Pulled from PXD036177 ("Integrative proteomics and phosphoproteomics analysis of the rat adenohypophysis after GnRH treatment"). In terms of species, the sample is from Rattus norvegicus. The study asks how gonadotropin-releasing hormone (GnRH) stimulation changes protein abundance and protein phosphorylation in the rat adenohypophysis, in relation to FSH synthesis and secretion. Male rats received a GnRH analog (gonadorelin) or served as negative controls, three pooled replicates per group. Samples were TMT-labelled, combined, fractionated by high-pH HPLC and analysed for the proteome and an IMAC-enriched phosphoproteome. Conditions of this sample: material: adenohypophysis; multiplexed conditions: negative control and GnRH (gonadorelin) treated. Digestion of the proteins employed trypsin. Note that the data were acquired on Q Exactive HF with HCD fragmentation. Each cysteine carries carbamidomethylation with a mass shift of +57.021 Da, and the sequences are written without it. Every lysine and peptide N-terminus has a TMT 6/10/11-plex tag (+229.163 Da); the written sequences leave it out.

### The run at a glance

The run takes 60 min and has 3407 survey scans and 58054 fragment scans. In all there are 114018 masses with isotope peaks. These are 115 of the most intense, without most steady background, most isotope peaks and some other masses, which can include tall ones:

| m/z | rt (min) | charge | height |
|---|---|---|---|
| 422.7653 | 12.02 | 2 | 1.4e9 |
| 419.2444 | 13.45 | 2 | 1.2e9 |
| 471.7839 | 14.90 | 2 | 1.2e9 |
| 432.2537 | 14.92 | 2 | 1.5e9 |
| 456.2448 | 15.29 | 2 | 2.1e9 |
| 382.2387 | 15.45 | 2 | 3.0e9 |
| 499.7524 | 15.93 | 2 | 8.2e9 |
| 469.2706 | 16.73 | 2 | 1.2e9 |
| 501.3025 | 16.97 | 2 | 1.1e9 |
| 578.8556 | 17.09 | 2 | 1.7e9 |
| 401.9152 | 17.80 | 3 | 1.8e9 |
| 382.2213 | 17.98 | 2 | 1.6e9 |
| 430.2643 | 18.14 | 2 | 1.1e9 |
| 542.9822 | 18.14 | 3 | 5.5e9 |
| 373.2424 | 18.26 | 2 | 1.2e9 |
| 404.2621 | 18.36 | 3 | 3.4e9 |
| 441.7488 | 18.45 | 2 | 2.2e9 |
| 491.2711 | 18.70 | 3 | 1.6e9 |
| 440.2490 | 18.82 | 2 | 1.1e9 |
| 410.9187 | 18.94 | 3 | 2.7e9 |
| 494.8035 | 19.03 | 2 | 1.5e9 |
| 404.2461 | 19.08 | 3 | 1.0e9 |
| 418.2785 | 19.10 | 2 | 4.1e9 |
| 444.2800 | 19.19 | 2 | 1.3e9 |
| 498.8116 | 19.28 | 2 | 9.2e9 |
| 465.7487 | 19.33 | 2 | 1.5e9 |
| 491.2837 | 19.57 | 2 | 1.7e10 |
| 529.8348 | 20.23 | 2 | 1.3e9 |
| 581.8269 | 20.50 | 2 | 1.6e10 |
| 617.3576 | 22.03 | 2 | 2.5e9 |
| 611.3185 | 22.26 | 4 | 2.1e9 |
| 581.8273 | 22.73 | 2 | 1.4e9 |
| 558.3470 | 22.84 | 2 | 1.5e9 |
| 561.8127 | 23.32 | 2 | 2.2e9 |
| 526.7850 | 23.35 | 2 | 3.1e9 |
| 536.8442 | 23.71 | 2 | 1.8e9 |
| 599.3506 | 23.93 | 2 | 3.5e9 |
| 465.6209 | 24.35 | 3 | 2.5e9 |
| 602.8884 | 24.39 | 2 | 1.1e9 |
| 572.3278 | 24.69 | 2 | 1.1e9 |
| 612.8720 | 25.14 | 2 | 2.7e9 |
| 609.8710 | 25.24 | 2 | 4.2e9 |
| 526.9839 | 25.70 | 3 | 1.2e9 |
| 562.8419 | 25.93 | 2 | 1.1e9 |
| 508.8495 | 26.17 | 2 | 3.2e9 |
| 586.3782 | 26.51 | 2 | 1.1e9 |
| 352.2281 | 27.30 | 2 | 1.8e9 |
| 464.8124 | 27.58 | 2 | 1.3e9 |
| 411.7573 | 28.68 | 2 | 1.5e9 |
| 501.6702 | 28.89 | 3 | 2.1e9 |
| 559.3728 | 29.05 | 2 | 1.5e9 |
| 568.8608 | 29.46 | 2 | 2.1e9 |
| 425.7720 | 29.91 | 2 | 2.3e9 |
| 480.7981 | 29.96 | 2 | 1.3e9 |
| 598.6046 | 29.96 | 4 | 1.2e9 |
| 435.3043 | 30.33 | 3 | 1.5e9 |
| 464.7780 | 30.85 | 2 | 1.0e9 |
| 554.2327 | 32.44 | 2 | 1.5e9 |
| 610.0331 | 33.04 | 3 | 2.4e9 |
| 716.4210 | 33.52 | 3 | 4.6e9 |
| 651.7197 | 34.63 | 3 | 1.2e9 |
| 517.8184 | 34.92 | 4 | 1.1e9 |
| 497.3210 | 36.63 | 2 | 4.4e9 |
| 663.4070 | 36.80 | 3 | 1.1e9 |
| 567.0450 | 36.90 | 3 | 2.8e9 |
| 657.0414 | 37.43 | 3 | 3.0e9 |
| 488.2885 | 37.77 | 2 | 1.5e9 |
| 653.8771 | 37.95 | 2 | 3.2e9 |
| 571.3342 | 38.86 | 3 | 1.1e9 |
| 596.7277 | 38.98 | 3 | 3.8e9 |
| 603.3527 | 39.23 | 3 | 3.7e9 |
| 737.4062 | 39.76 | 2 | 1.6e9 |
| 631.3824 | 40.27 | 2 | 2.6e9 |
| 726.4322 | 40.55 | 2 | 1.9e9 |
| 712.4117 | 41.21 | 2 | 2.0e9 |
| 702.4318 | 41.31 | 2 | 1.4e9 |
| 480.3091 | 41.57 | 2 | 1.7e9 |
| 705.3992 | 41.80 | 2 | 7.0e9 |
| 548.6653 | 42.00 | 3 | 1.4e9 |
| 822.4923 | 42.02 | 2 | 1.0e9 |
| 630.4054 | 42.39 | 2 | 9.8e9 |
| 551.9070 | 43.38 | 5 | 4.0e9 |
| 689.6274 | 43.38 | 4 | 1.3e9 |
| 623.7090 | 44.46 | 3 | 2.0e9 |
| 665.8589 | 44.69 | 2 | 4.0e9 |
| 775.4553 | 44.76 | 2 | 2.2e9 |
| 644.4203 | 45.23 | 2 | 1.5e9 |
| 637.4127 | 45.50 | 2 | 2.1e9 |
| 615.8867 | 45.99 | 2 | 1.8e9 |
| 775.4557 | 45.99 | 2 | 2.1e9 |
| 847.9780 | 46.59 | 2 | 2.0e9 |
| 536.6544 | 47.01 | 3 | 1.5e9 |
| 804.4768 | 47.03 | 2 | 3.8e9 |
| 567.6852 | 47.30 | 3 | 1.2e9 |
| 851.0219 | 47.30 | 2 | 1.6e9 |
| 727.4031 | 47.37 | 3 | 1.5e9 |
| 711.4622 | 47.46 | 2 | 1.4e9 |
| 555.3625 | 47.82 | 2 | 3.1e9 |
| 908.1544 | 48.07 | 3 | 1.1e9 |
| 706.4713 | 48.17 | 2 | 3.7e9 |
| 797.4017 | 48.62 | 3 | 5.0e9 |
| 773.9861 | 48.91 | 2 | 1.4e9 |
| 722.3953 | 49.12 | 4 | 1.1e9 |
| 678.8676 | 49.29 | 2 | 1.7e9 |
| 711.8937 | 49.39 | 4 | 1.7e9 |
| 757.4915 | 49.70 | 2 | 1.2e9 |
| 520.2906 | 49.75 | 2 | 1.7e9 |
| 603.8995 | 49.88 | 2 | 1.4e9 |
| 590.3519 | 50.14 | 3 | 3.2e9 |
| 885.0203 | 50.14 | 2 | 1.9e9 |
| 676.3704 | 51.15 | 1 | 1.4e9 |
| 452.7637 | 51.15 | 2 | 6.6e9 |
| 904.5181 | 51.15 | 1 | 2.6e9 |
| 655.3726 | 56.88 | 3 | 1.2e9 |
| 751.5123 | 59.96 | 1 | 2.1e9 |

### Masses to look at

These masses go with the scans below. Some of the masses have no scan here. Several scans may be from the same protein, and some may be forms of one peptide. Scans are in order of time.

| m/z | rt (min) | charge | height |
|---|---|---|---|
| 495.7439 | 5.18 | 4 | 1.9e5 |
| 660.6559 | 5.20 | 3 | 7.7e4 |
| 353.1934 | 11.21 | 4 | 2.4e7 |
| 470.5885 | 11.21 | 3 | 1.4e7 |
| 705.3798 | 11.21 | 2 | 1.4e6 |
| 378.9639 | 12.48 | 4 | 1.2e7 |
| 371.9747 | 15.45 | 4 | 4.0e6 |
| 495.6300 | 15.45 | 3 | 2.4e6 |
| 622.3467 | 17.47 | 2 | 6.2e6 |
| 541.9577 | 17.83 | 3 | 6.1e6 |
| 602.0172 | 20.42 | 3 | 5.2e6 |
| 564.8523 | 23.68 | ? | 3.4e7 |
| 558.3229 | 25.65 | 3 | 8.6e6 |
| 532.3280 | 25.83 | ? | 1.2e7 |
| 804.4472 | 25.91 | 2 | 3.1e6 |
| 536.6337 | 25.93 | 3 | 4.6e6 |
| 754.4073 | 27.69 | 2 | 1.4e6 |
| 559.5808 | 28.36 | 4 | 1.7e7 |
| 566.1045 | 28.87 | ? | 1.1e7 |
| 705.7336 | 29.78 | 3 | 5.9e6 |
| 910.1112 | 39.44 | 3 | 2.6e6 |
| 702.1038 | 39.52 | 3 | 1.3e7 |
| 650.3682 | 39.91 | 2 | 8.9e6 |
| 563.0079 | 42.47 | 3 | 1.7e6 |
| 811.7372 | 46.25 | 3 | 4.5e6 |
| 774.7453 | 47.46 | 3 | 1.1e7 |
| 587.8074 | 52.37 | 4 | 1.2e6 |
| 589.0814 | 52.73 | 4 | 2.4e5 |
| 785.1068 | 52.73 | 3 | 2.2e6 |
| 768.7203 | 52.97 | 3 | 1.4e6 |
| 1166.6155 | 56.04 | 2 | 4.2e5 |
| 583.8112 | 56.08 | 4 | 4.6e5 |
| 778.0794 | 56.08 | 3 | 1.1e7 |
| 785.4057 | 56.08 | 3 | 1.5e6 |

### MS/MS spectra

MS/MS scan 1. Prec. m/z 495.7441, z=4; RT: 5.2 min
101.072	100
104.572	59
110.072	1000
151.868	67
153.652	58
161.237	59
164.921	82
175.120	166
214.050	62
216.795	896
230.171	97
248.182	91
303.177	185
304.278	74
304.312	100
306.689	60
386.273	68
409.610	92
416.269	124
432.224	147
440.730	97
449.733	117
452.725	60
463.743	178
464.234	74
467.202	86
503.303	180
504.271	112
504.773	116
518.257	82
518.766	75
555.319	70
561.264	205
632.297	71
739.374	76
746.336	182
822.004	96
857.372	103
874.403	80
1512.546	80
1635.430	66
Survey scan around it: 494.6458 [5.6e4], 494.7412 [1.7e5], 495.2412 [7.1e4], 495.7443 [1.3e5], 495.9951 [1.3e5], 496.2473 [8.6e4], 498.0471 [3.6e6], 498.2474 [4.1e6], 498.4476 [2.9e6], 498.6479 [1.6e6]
Peaks accounted for: 175.120: y1, 303.177: y2, 432.224: y3, 561.264: y4, 632.297: y5, 746.336: y6, 874.403: y7, 416.269: b2, 503.303: b3, 449.733: b7^2, 518.257: b8^2, 857.372: y7-NH3, 440.730: b7-H2O^2, 101.072: Q immonium, 110.072: H immonium, 230.171: cleaved tag
Suggested sequence: SVSHGSNHAQNAEEQR, 0.99

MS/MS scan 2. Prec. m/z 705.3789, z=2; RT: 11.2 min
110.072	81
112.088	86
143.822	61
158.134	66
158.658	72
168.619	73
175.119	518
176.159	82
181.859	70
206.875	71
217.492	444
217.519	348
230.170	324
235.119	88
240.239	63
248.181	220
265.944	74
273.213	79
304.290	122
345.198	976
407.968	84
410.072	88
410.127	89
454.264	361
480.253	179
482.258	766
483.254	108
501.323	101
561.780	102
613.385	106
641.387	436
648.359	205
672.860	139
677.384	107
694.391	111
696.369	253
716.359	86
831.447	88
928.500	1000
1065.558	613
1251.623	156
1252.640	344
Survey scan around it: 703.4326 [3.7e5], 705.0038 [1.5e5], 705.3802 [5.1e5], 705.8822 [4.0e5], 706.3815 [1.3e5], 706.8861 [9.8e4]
Peaks accounted for: 175.119: y1, 694.391: y6, 831.447: y7, 928.500: y8, 1065.558: y9, 345.198: b1, 482.258: b2, 480.253: b7^2, 561.780: b8^2, 454.264: a2, 696.369: parent-H2O^2, 235.119: internal-HP, 110.072: H immonium, 112.088: R-NH3 immonium, 230.170: cleaved tag
Suggested sequence: DHPHTAAYLR, 0.99

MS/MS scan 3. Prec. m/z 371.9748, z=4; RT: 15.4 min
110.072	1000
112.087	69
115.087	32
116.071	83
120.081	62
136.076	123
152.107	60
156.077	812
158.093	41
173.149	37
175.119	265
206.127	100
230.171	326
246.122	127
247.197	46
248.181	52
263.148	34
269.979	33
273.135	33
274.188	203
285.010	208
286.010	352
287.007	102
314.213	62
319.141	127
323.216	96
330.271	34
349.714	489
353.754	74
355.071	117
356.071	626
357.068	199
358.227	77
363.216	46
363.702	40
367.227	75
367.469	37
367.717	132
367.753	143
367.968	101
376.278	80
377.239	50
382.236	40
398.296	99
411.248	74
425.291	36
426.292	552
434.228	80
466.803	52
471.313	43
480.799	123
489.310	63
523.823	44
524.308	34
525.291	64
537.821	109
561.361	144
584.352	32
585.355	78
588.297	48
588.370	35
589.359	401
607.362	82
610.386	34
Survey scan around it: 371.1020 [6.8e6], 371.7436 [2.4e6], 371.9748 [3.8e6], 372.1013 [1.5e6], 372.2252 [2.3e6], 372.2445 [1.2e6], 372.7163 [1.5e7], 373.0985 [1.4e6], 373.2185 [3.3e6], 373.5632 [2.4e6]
Peaks accounted for: 175.119: y1, 274.188: y2, 411.248: y3, 206.127: y3^2, 525.291: y4, 263.148: y4^2, 377.239: b1, 367.753: b2^2, 480.799: b4^2, 537.821: b5^2, 158.093: y1-NH3, 367.469: parent-H2O^4, 367.717: parent-NH3^4, 110.072: H immonium, 112.087: R-NH3 immonium, 120.081: F immonium, 230.171: cleaved tag, 367.968: parent-NH3^4+i
Suggested sequence: FKPENHVR, 0.99

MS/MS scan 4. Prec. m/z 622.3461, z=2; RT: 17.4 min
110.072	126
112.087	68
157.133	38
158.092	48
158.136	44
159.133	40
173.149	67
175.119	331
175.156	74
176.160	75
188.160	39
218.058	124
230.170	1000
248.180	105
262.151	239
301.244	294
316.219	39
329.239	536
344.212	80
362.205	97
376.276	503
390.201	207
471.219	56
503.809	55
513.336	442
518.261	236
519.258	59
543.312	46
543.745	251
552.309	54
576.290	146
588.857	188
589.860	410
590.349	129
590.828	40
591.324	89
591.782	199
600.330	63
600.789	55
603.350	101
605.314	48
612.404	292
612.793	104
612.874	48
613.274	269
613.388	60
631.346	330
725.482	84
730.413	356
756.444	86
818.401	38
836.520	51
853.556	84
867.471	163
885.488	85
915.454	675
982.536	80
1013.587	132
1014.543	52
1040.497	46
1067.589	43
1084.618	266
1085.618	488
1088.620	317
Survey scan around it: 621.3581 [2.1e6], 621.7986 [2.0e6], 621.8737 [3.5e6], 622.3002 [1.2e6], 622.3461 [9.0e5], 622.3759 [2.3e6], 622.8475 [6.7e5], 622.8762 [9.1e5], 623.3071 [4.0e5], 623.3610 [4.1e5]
Peaks accounted for: 175.119: y1, 262.151: y2, 818.401: y8, 915.454: y9, 329.239: b1, 756.444: b6, 982.536: b8, 158.092: y1-NH3, 471.219: y4-NH3, 301.244: a1, 112.087: R-NH3 immonium, 230.170: cleaved tag
Suggested sequence: VPTTGAPESR, 0.99

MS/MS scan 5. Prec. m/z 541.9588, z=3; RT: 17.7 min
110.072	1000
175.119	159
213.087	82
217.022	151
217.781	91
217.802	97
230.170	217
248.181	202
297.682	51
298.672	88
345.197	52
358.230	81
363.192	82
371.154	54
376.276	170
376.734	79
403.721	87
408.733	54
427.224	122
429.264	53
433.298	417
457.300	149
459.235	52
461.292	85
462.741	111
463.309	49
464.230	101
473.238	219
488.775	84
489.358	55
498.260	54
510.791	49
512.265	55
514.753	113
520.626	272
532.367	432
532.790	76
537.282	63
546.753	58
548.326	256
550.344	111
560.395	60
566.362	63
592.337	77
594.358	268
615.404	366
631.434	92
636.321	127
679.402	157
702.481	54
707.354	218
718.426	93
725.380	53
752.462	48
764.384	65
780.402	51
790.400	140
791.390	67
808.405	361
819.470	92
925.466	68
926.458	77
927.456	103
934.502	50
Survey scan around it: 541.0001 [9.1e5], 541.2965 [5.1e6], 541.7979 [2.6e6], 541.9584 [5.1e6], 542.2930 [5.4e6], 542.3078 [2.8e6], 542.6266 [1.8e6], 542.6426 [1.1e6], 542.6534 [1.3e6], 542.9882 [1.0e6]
Peaks accounted for: 376.276: y1, 433.298: y2, 532.367: y3, 679.402: y4, 408.733: y5^2, 427.224: y10^3, 345.197: b1, 636.321: b4, 707.354: b5, 808.405: b6, 473.238: b7^2, 546.753: b8^2, 615.404: y4-CH4SO, 752.462: y5-CH4SO, 376.734: y5-CH4SO^2, 790.400: b6-H2O, 927.456: b7-H2O, 464.230: b7-H2O^2, 520.626: parent-CH4SO^3, 110.072: H immonium, 230.170: cleaved tag
Suggested sequence: DAGYATHM[+15.9949]VGK, 0.99

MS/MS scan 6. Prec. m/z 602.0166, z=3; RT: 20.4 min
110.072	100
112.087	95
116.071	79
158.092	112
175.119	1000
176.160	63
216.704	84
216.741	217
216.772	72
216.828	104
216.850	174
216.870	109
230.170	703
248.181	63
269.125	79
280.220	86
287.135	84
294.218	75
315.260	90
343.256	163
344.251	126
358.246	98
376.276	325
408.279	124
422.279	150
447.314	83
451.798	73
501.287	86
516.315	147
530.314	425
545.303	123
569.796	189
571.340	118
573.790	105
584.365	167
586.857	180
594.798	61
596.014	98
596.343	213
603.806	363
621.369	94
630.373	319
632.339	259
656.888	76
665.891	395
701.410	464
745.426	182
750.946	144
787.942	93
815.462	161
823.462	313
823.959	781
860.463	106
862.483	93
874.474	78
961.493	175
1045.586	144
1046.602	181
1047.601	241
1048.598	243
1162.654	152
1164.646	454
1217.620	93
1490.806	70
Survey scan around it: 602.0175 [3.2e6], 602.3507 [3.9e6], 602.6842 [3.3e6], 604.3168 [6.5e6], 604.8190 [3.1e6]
Peaks accounted for: 175.119: y1, 545.303: y5, 632.339: y6, 745.426: y7, 874.474: y8, 961.493: y9, 1217.620: y11, 294.218: b1^2, 358.246: b2^2, 422.279: b3^2, 530.314: b5^2, 586.857: b6^2, 630.373: b7^2, 665.891: b8^2, 701.410: b9^2, 750.946: b10^2, 815.462: b11^2, 158.092: y1-NH3, 287.135: y2-NH3, 621.369: b7-H2O^2, 656.888: b8-H2O^2, 596.014: parent-H2O^3, 596.343: parent-NH3^3, 112.087: R-NH3 immonium, 230.170: cleaved tag
Suggested sequence: KQQSEISAAVER, 0.99

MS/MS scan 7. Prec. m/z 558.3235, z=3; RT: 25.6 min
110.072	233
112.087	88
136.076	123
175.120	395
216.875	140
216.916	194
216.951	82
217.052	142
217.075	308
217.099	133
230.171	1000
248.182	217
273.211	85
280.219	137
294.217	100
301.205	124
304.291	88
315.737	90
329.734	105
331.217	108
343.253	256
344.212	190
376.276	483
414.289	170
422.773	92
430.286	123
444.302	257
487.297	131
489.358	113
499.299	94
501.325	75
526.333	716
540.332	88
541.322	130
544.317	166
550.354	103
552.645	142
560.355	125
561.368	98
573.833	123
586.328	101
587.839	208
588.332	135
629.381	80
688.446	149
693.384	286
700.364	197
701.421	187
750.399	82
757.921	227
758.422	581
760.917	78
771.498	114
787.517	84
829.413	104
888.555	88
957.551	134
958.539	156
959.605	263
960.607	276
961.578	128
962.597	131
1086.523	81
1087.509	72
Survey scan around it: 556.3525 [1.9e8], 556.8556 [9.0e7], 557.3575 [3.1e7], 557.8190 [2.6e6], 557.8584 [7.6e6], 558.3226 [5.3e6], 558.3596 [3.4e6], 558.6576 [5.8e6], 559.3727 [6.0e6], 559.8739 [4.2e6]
Peaks accounted for: 175.120: y1, 499.299: y4, 586.328: y5, 700.364: y6, 829.413: y7, 1086.523: y9, 294.217: b1^2, 329.734: b2^2, 422.773: b3^2, 487.297: b4^2, 544.317: b5^2, 587.839: b6^2, 693.384: b8^2, 552.645: parent-NH3^3, 112.087: R-NH3 immonium, 230.171: cleaved tag
Suggested sequence: KAWENSPNLR, 0.99

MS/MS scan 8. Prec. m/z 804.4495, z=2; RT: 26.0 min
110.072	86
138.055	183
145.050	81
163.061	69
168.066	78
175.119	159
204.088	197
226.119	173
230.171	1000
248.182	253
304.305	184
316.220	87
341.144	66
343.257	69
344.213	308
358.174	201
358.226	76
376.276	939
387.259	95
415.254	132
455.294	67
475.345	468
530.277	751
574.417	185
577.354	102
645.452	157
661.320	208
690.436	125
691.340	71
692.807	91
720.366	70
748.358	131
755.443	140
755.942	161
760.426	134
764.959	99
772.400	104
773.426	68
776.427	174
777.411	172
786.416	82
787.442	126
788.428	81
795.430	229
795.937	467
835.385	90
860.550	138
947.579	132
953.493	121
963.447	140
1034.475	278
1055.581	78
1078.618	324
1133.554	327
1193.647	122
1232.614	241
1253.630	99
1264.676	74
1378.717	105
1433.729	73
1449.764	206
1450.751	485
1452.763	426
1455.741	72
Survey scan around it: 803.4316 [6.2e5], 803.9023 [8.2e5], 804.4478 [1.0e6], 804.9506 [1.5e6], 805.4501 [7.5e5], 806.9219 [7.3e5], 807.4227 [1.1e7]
Peaks accounted for: 376.276: y1, 475.345: y2, 574.417: y3, 645.452: y4, 387.259: y5^2, 860.550: y6, 947.579: y7, 1078.618: y8, 1193.647: y9, 1264.676: y10, 344.213: b1, 415.254: b2, 530.277: b3, 661.320: b4, 748.358: b5, 835.385: b6, 963.447: b7, 1034.475: b8, 1133.554: b9, 1232.614: b10, 316.220: a1, 795.430: parent-H2O^2, 795.937: parent-NH3^2, 230.171: cleaved tag
Suggested sequence: NADMSSQAVVK, 0.99

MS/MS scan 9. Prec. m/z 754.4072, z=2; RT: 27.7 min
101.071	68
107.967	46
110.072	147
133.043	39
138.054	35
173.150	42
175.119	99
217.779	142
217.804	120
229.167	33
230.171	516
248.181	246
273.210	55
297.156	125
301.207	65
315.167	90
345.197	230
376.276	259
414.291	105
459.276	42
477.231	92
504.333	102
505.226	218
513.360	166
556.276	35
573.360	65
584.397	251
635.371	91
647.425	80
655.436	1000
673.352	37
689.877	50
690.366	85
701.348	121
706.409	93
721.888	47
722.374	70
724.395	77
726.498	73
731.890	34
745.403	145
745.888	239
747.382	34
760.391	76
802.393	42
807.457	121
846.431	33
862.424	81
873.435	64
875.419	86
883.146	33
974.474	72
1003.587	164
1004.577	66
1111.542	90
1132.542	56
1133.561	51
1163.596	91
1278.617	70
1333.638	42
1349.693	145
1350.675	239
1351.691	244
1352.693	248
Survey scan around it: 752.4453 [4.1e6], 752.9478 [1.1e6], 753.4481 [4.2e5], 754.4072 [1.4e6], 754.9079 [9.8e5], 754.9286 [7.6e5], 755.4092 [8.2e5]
Peaks accounted for: 376.276: y1, 504.333: y2, 635.371: y3, 706.409: y4, 807.457: y5, 1003.587: y7, 1163.596: y8, 345.197: b1, 505.226: b2, 701.348: b4, 802.393: b5, 873.435: b6, 1132.542: b8, 477.231: a2, 673.352: a4, 745.403: parent-H2O^2, 745.888: parent-NH3^2, 101.071: Q immonium, 133.043: C(cam) immonium, 230.171: cleaved tag
Suggested sequence: DCPVTAMQK, 0.99

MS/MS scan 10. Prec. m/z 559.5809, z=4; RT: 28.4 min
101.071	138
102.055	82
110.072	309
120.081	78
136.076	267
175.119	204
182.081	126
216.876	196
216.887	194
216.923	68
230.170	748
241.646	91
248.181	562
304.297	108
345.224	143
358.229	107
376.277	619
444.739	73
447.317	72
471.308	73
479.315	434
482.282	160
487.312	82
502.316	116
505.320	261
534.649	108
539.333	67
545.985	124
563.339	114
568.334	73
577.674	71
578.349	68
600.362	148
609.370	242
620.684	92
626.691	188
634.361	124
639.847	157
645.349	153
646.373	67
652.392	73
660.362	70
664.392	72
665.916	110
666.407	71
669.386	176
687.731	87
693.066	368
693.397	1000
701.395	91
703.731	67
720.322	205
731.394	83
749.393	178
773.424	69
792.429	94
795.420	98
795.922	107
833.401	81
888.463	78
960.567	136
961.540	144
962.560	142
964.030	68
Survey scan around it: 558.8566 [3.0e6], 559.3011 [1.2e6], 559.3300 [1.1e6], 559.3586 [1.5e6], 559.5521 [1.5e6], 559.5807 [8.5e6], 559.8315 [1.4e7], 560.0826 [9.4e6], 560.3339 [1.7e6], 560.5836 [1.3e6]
Peaks accounted for: 376.277: y1, 505.320: y2, 634.361: y3, 749.393: y4, 639.847: y8^2, 545.985: y9^3, 626.691: y11^3, 358.229: b1, 471.308: b2, 600.362: b3, 479.315: b4^2, 609.370: b6^2, 665.916: b7^2, 534.649: b9^3, 577.674: b10^3, 620.684: b11^3, 487.312: y2-H2O, 888.463: y5-NH3, 444.739: y5-NH3^2, 101.071: Q immonium, 102.055: E immonium, 136.076: Y immonium, 230.170: cleaved tag
Suggested sequence: QLEKPYIRDEEK, 0.99

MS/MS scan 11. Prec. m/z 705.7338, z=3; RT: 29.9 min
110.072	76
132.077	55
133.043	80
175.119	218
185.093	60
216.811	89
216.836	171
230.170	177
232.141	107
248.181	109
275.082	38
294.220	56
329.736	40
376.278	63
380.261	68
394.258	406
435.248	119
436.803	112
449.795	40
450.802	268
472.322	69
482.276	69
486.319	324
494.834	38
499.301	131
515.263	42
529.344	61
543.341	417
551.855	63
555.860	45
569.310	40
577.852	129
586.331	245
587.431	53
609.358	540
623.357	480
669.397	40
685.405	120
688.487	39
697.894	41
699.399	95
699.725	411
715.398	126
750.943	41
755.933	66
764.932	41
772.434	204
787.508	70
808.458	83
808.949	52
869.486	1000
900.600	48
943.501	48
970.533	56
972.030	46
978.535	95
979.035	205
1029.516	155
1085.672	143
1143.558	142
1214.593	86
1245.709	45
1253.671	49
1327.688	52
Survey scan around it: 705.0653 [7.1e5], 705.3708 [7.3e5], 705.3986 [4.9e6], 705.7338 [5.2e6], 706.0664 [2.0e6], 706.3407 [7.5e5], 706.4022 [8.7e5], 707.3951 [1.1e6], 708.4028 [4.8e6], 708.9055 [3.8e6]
Peaks accounted for: 175.119: y1, 499.301: y4, 586.331: y5, 685.405: y6, 772.434: y7, 869.486: y8, 435.248: y8^2, 1029.516: y9, 515.263: y9^2, 1143.558: y10, 1214.593: y11, 1327.688: y12, 587.431: b1, 294.220: b1^2, 329.736: b2^2, 787.508: b3, 394.258: b3^2, 900.600: b4, 450.802: b4^2, 486.319: b5^2, 1085.672: b6, 543.341: b6^2, 1245.709: b7, 623.357: b7^2, 715.398: b9^2, 764.932: b10^2, 808.458: b11^2, 970.533: b14^2, 482.276: y4-NH3, 569.310: y5-NH3, 755.933: b10-H2O^2, 699.399: parent-H2O^3, 699.725: parent-NH3^3, 185.093: internal-PS, 275.082: internal-NC, 133.043: C(cam) immonium, 230.170: cleaved tag
Suggested sequence: KAELANCPSVSPNLR as its M+1 isotope, 0.99

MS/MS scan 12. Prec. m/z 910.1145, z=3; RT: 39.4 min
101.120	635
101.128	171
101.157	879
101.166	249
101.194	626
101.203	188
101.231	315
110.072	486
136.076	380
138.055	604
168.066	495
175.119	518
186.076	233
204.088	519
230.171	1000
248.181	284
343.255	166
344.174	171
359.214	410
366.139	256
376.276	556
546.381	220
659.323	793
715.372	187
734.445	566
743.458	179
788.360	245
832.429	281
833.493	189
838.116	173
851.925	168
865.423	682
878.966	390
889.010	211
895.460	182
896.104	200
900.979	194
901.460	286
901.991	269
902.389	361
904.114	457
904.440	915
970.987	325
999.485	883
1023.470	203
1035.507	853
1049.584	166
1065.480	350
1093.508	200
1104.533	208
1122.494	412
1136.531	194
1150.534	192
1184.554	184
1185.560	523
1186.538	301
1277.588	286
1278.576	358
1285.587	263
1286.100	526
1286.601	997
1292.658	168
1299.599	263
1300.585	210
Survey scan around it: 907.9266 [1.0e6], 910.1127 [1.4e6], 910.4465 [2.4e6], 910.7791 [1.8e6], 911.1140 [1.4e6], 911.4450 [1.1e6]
Peaks accounted for: 175.119: y1, 999.485: y8, 832.429: y15^2, 970.987: y17^2, 1035.507: y18^2, 1185.560: y21^2, 359.214: b1, 659.323: b4, 788.360: b5, 1065.480: b7, 1122.494: b8, 865.423: b14^2, 1184.554: b20^2, 344.174: y2-NH3, 904.114: parent-H2O^3, 904.440: parent-NH3^3, 136.076: Y immonium, 230.171: cleaved tag
Suggested sequence: EANDENYGPGPSLRPPNVACWR, 0.90

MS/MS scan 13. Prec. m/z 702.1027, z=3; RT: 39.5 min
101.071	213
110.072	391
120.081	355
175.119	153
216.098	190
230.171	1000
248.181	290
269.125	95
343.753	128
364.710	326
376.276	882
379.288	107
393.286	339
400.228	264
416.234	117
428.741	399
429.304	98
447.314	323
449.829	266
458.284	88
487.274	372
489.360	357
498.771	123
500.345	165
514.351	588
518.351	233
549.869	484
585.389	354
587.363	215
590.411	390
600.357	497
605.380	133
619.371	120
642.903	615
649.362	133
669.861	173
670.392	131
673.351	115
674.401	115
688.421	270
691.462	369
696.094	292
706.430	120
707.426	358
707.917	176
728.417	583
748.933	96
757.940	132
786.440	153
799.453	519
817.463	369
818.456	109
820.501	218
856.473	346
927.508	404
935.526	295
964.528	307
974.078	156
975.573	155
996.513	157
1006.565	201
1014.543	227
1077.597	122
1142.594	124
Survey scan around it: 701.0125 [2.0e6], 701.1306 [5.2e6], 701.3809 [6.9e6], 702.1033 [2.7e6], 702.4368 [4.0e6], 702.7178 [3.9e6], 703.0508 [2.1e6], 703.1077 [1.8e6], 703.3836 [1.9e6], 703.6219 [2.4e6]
Peaks accounted for: 376.276: y1, 489.360: y2, 590.411: y3, 691.462: y4, 820.501: y5, 935.526: y6, 1006.565: y7, 1077.597: y8, 343.753: b2^2, 393.286: b3^2, 449.829: b4^2, 514.351: b5^2, 549.869: b6^2, 585.389: b7^2, 642.903: b8^2, 707.426: b9^2, 757.940: b10^2, 748.933: b10-H2O^2, 696.094: parent-H2O^3, 230.171: cleaved tag
Suggested sequence: KVVLEAADETTLK, 0.99

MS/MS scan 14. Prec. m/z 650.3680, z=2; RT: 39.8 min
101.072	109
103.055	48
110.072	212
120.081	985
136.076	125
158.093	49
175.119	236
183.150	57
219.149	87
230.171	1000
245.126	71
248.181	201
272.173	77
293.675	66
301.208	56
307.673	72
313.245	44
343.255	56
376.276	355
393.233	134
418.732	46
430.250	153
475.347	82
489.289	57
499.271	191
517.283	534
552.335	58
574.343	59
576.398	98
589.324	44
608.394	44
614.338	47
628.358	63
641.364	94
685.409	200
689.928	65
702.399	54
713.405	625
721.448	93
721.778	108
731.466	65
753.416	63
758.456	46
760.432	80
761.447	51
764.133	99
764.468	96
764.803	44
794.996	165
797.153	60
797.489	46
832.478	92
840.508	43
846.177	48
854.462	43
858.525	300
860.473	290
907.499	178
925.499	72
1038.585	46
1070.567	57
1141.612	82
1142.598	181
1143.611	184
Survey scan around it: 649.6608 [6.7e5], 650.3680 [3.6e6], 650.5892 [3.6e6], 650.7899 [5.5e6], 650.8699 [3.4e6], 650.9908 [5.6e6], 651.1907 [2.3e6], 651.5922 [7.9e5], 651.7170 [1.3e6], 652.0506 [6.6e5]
Peaks accounted for: 175.119: y1, 760.432: y8, 907.499: y9, 393.233: b1, 753.416: b5, 854.462: b6, 925.499: b7, 1038.585: b8, 158.093: y1-NH3, 245.126: y2-NH3, 641.364: parent-H2O^2, 120.081: F immonium, 136.076: Y immonium, 230.171: cleaved tag
Suggested sequence: YFGGVTALSR, 0.99

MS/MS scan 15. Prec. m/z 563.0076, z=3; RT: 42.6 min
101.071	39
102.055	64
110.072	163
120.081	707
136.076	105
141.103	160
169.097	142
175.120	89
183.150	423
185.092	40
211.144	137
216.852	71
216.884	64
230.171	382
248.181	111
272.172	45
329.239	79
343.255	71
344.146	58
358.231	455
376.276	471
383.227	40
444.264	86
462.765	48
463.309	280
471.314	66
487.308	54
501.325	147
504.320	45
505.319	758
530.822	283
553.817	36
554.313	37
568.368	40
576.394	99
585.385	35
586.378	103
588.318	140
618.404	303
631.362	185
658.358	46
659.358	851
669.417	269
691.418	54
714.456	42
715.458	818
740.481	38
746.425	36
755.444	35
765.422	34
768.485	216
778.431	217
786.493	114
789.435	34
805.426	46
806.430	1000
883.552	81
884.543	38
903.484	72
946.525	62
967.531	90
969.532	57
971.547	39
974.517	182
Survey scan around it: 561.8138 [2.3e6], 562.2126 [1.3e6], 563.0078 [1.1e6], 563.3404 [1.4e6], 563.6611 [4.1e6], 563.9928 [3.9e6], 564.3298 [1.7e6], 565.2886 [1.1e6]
Peaks accounted for: 376.276: y1, 463.309: y2, 576.394: y3, 691.418: y4, 329.239: b1, 501.325: b3, 669.417: b5, 768.485: b6, 230.171: cleaved tag
Suggested sequence: VTAPAVLN[+0.9840]DISK, 0.80; or something else, 0.20

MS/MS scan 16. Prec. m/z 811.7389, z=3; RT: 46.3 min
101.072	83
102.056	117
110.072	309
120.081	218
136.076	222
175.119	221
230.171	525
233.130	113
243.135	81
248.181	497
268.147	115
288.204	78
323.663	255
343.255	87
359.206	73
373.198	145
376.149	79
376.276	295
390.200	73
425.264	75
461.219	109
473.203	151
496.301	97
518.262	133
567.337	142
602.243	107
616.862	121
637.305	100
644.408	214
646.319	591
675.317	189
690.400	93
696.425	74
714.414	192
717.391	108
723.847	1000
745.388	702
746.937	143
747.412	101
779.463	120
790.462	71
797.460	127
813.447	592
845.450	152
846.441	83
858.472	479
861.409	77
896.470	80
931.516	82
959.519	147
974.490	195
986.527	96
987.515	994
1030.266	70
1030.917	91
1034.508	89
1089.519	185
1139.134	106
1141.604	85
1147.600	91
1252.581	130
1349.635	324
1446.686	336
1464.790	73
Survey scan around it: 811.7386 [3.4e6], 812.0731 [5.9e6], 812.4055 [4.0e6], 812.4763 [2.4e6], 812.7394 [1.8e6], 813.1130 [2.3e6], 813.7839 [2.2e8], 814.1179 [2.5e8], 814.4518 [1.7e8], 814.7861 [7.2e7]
Peaks accounted for: 175.119: y1, 288.204: y2, 425.264: y3, 496.301: y4, 567.337: y5, 845.450: y7, 974.490: y8, 1089.519: y9, 1252.581: y10, 1349.635: y11, 675.317: y11^2, 1446.686: y12, 723.847: y12^2, 390.200: b1, 518.262: b2, 646.319: b3, 745.388: b4, 858.472: b5, 987.515: b6, 717.391: a4, 959.519: a6, 243.135: internal-LE, 376.149: internal-PYD, 473.203: internal-PPYD, 602.243: internal-PPYDE, 101.072: Q immonium, 102.056: E immonium, 110.072: H immonium, 120.081: F immonium, 136.076: Y immonium, 230.171: cleaved tag
Suggested sequence: CQQVLEPPYDEMFAAHLR, 0.99

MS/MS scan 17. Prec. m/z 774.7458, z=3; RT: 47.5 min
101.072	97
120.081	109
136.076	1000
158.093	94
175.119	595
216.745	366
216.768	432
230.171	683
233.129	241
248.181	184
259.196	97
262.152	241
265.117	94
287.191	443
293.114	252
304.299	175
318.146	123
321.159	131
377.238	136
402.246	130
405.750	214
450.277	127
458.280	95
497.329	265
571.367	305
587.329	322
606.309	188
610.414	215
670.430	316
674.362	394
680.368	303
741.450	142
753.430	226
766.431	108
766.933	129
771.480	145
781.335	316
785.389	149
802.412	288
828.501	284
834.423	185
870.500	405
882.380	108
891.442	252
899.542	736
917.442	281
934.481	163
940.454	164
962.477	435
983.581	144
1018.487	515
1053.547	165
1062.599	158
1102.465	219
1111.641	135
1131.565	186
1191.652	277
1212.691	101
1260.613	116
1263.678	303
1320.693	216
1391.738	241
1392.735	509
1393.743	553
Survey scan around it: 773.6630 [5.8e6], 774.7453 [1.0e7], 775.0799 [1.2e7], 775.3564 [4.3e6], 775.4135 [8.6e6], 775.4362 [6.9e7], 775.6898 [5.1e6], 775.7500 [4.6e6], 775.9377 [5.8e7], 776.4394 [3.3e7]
Peaks accounted for: 175.119: y1, 402.246: y4, 587.329: y7, 674.362: y8, 802.412: y9, 917.442: y10, 1018.487: y11, 1131.565: y12, 1260.613: y13, 458.280: b2, 571.367: b3, 670.430: b4, 771.480: b5, 828.501: b6, 899.542: b7, 1062.599: b8, 1191.652: b9, 158.093: y1-NH3, 785.389: y9-NH3, 101.072: Q immonium, 136.076: Y immonium, 230.171: cleaved tag
Suggested sequence: DLLVTGAYEITDQSGGAGGLR, 0.99
Likely also present: GPILMELQTYR/2 at m/z 775.44, with 497.329: b3, 610.414: b4, 680.368: y5, 741.450: b5, 870.500: b6, 940.454: y7, 983.581: b7, 1111.641: b8, 1212.691: b9, 1263.678: y10

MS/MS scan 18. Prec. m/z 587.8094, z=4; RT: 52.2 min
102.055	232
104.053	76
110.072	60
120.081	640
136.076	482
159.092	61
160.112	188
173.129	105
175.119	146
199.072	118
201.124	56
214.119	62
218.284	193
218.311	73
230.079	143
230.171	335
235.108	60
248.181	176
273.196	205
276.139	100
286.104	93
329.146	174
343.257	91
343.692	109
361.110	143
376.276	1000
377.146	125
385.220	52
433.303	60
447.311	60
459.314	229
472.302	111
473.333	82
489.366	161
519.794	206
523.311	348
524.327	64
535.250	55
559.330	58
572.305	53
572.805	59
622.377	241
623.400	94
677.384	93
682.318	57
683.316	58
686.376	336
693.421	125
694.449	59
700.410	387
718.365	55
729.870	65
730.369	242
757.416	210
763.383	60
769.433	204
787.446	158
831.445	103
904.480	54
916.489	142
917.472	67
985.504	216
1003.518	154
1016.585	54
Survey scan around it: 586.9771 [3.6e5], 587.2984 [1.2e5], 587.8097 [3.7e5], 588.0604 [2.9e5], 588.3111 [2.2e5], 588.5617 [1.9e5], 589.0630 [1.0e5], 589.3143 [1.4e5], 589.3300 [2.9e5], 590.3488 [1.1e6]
Peaks accounted for: 376.276: y1, 523.311: y2, 686.376: y3, 343.692: y3^2, 757.416: y4, 904.480: y5, 343.257: b1, 472.302: b2, 700.410: b4, 787.446: b5, 916.489: b6, 1003.518: b7, 459.314: y2-CH4SO, 622.377: y3-CH4SO, 769.433: b5-H2O, 985.504: b7-H2O, 559.330: a3, 173.129: internal-LS-CO, 201.124: internal-LS, 214.119: internal-VN, 230.079: internal-ND, 235.108: internal-AY, 329.146: internal-VND, 377.146: internal-NDF, 102.055: E immonium, 104.053: M immonium, 120.081: F immonium, 136.076: Y immonium, 230.171: cleaved tag
Suggested sequence: LEDLSESIVNDFAYM[+15.9949]K, 0.99

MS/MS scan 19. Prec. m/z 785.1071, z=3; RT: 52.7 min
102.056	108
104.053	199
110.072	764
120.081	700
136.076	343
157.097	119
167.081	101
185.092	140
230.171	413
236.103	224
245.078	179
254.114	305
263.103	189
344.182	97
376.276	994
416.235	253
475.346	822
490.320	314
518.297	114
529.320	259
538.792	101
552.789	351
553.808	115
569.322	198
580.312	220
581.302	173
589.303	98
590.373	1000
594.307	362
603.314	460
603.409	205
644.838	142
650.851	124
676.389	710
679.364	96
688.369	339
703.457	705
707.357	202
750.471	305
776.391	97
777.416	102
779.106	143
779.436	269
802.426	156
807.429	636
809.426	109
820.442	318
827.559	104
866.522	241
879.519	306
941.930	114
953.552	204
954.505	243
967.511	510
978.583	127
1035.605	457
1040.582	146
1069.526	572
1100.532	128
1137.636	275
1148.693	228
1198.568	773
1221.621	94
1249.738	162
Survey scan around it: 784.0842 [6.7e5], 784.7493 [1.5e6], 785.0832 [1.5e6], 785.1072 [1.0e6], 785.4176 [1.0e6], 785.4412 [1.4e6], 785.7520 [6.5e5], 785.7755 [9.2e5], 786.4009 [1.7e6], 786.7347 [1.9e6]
Peaks accounted for: 376.276: y1, 490.320: y2, 603.409: y3, 750.471: y4, 879.519: y5, 978.583: y6, 1035.605: y7, 1148.693: y8, 1249.738: y9, 707.357: b4, 820.442: b5, 967.511: b6, 552.789: b7^2, 603.314: b8^2, 688.369: b10^2, 802.426: b12^2, 594.307: b8-H2O^2, 650.851: b9-H2O^2, 679.364: b10-H2O^2, 779.106: parent-H2O^3, 779.436: parent-NH3^3, 157.097: internal-GV, 102.056: E immonium, 110.072: H immonium, 120.081: F immonium, 230.171: cleaved tag
Suggested sequence: FDSQLFHTIGVEFLNK, 0.99

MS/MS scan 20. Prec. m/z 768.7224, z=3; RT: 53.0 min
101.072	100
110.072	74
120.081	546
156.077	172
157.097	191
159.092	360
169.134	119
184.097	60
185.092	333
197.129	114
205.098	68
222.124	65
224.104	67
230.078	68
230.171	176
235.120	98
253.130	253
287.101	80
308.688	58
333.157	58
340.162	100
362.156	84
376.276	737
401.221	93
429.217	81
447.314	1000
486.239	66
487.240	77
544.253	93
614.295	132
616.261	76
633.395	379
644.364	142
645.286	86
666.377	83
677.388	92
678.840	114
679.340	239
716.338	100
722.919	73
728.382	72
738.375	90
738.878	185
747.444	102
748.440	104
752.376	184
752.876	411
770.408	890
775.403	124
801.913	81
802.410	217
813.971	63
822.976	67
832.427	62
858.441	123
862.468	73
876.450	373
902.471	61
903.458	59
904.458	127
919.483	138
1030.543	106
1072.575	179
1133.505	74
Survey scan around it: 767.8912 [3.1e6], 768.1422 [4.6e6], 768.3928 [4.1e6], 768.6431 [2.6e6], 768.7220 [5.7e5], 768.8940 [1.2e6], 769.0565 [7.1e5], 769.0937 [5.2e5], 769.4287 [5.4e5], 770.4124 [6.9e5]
Peaks accounted for: 156.077: y1, 253.130: y2, 340.162: y3, 544.253: y5, 716.338: y7, 1133.505: y11, 644.364: b3, 775.403: b4, 876.450: b5, 1072.575: b7, 235.120: y2-H2O, 858.441: b5-H2O, 429.217: internal-MTPV, 110.072: H immonium, 120.081: F immonium, 159.092: W immonium, 230.171: cleaved tag
Suggested sequence: IWDMTPVVGCSLATGFSPH, 0.99

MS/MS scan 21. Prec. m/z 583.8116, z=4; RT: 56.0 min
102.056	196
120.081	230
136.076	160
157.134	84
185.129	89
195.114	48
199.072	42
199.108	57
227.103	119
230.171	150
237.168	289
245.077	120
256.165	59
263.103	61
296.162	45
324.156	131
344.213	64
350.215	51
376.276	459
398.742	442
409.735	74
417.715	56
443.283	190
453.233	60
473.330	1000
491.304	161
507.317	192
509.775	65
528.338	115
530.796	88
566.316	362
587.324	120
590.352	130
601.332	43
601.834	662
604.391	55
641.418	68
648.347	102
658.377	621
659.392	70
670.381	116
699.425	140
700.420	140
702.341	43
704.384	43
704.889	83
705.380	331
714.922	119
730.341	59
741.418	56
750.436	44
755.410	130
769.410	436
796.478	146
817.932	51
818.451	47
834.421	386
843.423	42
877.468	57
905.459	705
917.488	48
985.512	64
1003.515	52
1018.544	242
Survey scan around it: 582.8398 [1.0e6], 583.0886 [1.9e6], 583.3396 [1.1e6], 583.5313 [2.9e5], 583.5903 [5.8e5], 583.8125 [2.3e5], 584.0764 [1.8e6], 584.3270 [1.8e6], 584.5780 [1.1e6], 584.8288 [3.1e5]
Relative to scan 18, this peptide measures about 15.99 Da lighter. Recurring here: that scan's b7 and y1. Shifted by that mass: that scan's y2 to 507.317, y3 to 670.381, y4 to 741.418.
Peaks accounted for: 376.276: y1, 507.317: y2, 670.381: y3, 741.418: y4, 587.324: b3, 1003.515: b7, 985.512: b7-H2O, 102.056: E immonium, 120.081: F immonium, 136.076: Y immonium, 230.171: cleaved tag
Suggested sequence: LEDLSESIVNDFAYMK, 0.90

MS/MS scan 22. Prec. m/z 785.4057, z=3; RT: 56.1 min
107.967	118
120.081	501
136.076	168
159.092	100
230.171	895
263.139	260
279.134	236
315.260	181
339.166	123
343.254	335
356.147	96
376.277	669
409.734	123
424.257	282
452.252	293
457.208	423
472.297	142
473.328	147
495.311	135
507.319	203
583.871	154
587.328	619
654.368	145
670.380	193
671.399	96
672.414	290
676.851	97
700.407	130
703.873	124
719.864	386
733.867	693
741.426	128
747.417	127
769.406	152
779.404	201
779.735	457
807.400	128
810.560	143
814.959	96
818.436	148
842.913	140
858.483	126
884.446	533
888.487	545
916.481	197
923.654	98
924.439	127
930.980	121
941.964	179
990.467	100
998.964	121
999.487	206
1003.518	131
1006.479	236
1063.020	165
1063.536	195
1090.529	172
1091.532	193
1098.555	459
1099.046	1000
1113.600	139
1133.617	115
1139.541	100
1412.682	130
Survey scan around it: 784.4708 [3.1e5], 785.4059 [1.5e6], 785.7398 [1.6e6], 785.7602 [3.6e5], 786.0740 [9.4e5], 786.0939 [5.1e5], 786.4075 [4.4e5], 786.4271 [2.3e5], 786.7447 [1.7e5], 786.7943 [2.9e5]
Compared with scan 21, this peptide measures about 21.98 Da heavier. Shared peaks include scan 21's b3, b7, y1, y2, y3 and y4.
Peaks accounted for: 376.277: y1, 507.319: y2, 670.380: y3, 741.426: y4, 888.487: y5, 1139.541: y7, 719.864: y10^2, 884.446: y13^2, 941.964: y14^2, 1006.479: y15^2, 343.254: b1, 472.297: b2, 587.328: b3, 700.407: b4, 916.481: b6, 1003.518: b7, 315.260: a1, 672.414: a4, 779.404: parent-H2O^3, 779.735: parent-NH3^3, 120.081: F immonium, 136.076: Y immonium, 230.171: cleaved tag
Suggested sequence: LEDLSESIVNDFAYMK with a sodium ion in place of a proton (+21.982 Da) (unlocalised), 0.90

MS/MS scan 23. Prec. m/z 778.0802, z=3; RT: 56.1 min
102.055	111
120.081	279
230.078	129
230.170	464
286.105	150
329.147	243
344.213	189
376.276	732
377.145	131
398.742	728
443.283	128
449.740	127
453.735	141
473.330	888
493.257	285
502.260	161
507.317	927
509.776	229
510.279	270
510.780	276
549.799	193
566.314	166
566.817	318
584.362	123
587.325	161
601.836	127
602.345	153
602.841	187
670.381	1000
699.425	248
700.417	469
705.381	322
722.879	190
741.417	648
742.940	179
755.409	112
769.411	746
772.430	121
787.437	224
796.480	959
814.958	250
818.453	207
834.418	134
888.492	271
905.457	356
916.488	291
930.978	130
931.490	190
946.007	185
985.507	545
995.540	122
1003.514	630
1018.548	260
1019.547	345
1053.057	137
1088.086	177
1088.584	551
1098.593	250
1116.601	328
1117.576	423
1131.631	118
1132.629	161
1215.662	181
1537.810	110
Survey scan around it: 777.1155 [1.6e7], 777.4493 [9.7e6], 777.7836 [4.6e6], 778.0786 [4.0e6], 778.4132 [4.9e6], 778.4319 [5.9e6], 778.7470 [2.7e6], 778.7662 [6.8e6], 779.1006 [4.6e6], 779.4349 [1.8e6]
Same neutral mass as scan 21, in a different charge state and at about the same time. Recurring here: scan 21's b3, b7, y1, y2, y3 and y4.
Peaks accounted for: 376.276: y1, 507.317: y2, 670.381: y3, 741.417: y4, 888.492: y5, 502.260: y6^2, 1117.576: y7, 930.978: y14^2, 587.325: b3, 700.417: b4, 787.437: b5, 916.488: b6, 1003.514: b7, 1116.601: b8, 1215.662: b9, 493.257: y6-H2O^2, 985.507: b7-H2O, 1098.593: b8-H2O, 230.078: internal-ND, 329.147: internal-VND, 377.145: internal-NDF, 102.055: E immonium, 120.081: F immonium, 230.170: cleaved tag
Suggested sequence: LEDLSESIVNDFAYMK, 0.99

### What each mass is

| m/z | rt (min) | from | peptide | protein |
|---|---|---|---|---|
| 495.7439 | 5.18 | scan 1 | SVSHGSNHAQNAEEQR | Prrc2c |
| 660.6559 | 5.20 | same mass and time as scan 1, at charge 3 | SVSHGSNHAQNAEEQR | Prrc2c |
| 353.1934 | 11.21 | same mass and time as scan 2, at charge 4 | DHPHTAAYLR | Ptrhd1 |
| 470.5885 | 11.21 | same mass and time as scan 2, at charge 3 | DHPHTAAYLR | Ptrhd1 |
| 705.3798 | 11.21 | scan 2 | DHPHTAAYLR | Ptrhd1 |
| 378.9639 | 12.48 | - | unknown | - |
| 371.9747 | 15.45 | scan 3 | FKPENHVR | Prrc2c |
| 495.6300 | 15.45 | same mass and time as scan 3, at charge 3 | FKPENHVR | Prrc2c |
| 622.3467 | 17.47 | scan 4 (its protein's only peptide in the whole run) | VPTTGAPESR | Yju2 (rests on one peptide) |
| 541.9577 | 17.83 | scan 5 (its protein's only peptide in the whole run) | DAGYATHM[+15.9949]VGK | Arsb (rests on one peptide) |
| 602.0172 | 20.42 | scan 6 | KQQSEISAAVER | Prrc2c |
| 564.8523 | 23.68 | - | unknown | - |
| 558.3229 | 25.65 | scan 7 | KAWENSPNLR | Prrc2c |
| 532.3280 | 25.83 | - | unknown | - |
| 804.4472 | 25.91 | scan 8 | NADMSSQAVVK | Prrc2c |
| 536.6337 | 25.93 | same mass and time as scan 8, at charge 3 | NADMSSQAVVK | Prrc2c |
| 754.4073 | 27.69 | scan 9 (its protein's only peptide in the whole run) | DCPVTAMQK | Atf2 (rests on one peptide) |
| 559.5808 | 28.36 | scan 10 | QLEKPYIRDEEK | Prrc2c |
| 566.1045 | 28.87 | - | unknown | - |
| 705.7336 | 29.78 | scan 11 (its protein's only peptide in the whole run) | KAELANCPSVSPNLR as its M+1 isotope | B4galt4 (rests on one peptide) |
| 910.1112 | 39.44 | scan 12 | EANDENYGPGPSLRPPNVACWR | Prrc2c |
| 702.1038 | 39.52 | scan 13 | KVVLEAADETTLK | Ptrhd1 |
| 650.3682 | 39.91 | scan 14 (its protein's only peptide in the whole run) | YFGGVTALSR | B4galt4 (rests on one peptide) |
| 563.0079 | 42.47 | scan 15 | VTAPAVLN[+0.9840]DISK (uncertain) | Prrc2c, if the peptide is right |
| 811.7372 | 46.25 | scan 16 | CQQVLEPPYDEMFAAHLR | Pcid2 |
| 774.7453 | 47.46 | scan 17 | DLLVTGAYEITDQSGGAGGLR | Tmed10 |
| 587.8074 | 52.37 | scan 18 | LEDLSESIVNDFAYM[+15.9949]K | Tmed10 |
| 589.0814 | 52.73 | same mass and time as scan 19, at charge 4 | FDSQLFHTIGVEFLNK | Rab9a |
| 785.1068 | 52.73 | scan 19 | FDSQLFHTIGVEFLNK | Rab9a |
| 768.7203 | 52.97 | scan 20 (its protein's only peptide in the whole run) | IWDMTPVVGCSLATGFSPH | Wdfy1 (rests on one peptide) |
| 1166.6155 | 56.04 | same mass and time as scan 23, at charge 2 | LEDLSESIVNDFAYMK | Tmed10 |
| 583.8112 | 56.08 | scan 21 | LEDLSESIVNDFAYMK | Tmed10 |
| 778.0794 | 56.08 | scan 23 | LEDLSESIVNDFAYMK | Tmed10 |
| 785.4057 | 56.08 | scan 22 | LEDLSESIVNDFAYMK with a sodium ion in place of a proton (+21.982 Da) (unlocalised) | Tmed10 |

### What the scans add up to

- Scans 1, 3, 6, 7, 8, 10 and 12: 7 peptides of Proline-rich coiled-coil 2C (Prrc2c, A0ABK0LXS5). These scans cover residues 158-179, 449-460, 915-930, 1292-1299, 1304-1315, 1502-1512 and 2219-2228 of its 2864 residues. Scan 15 may belong here too.
- Scans 2 and 13: 2 peptides of peptidyl-tRNA hydrolase (Ptrhd1, D3ZBG6). These scans cover residues 64-73 and 80-92 of its 140 residues.
- Scans 11 and 14: 2 peptides of Beta-1,4-galactosyltransferase 4 (B4galt4, Q66HH1). These scans cover residues 71-85 and 231-240 of its 344 residues.
- Scans 17, 18, 21, 22 and 23: 2 peptides of Transmembrane emp24 domain-containing protein 10 (Tmed10, Q63584). These scans cover residues 51-71 and 154-169 of its 219 residues.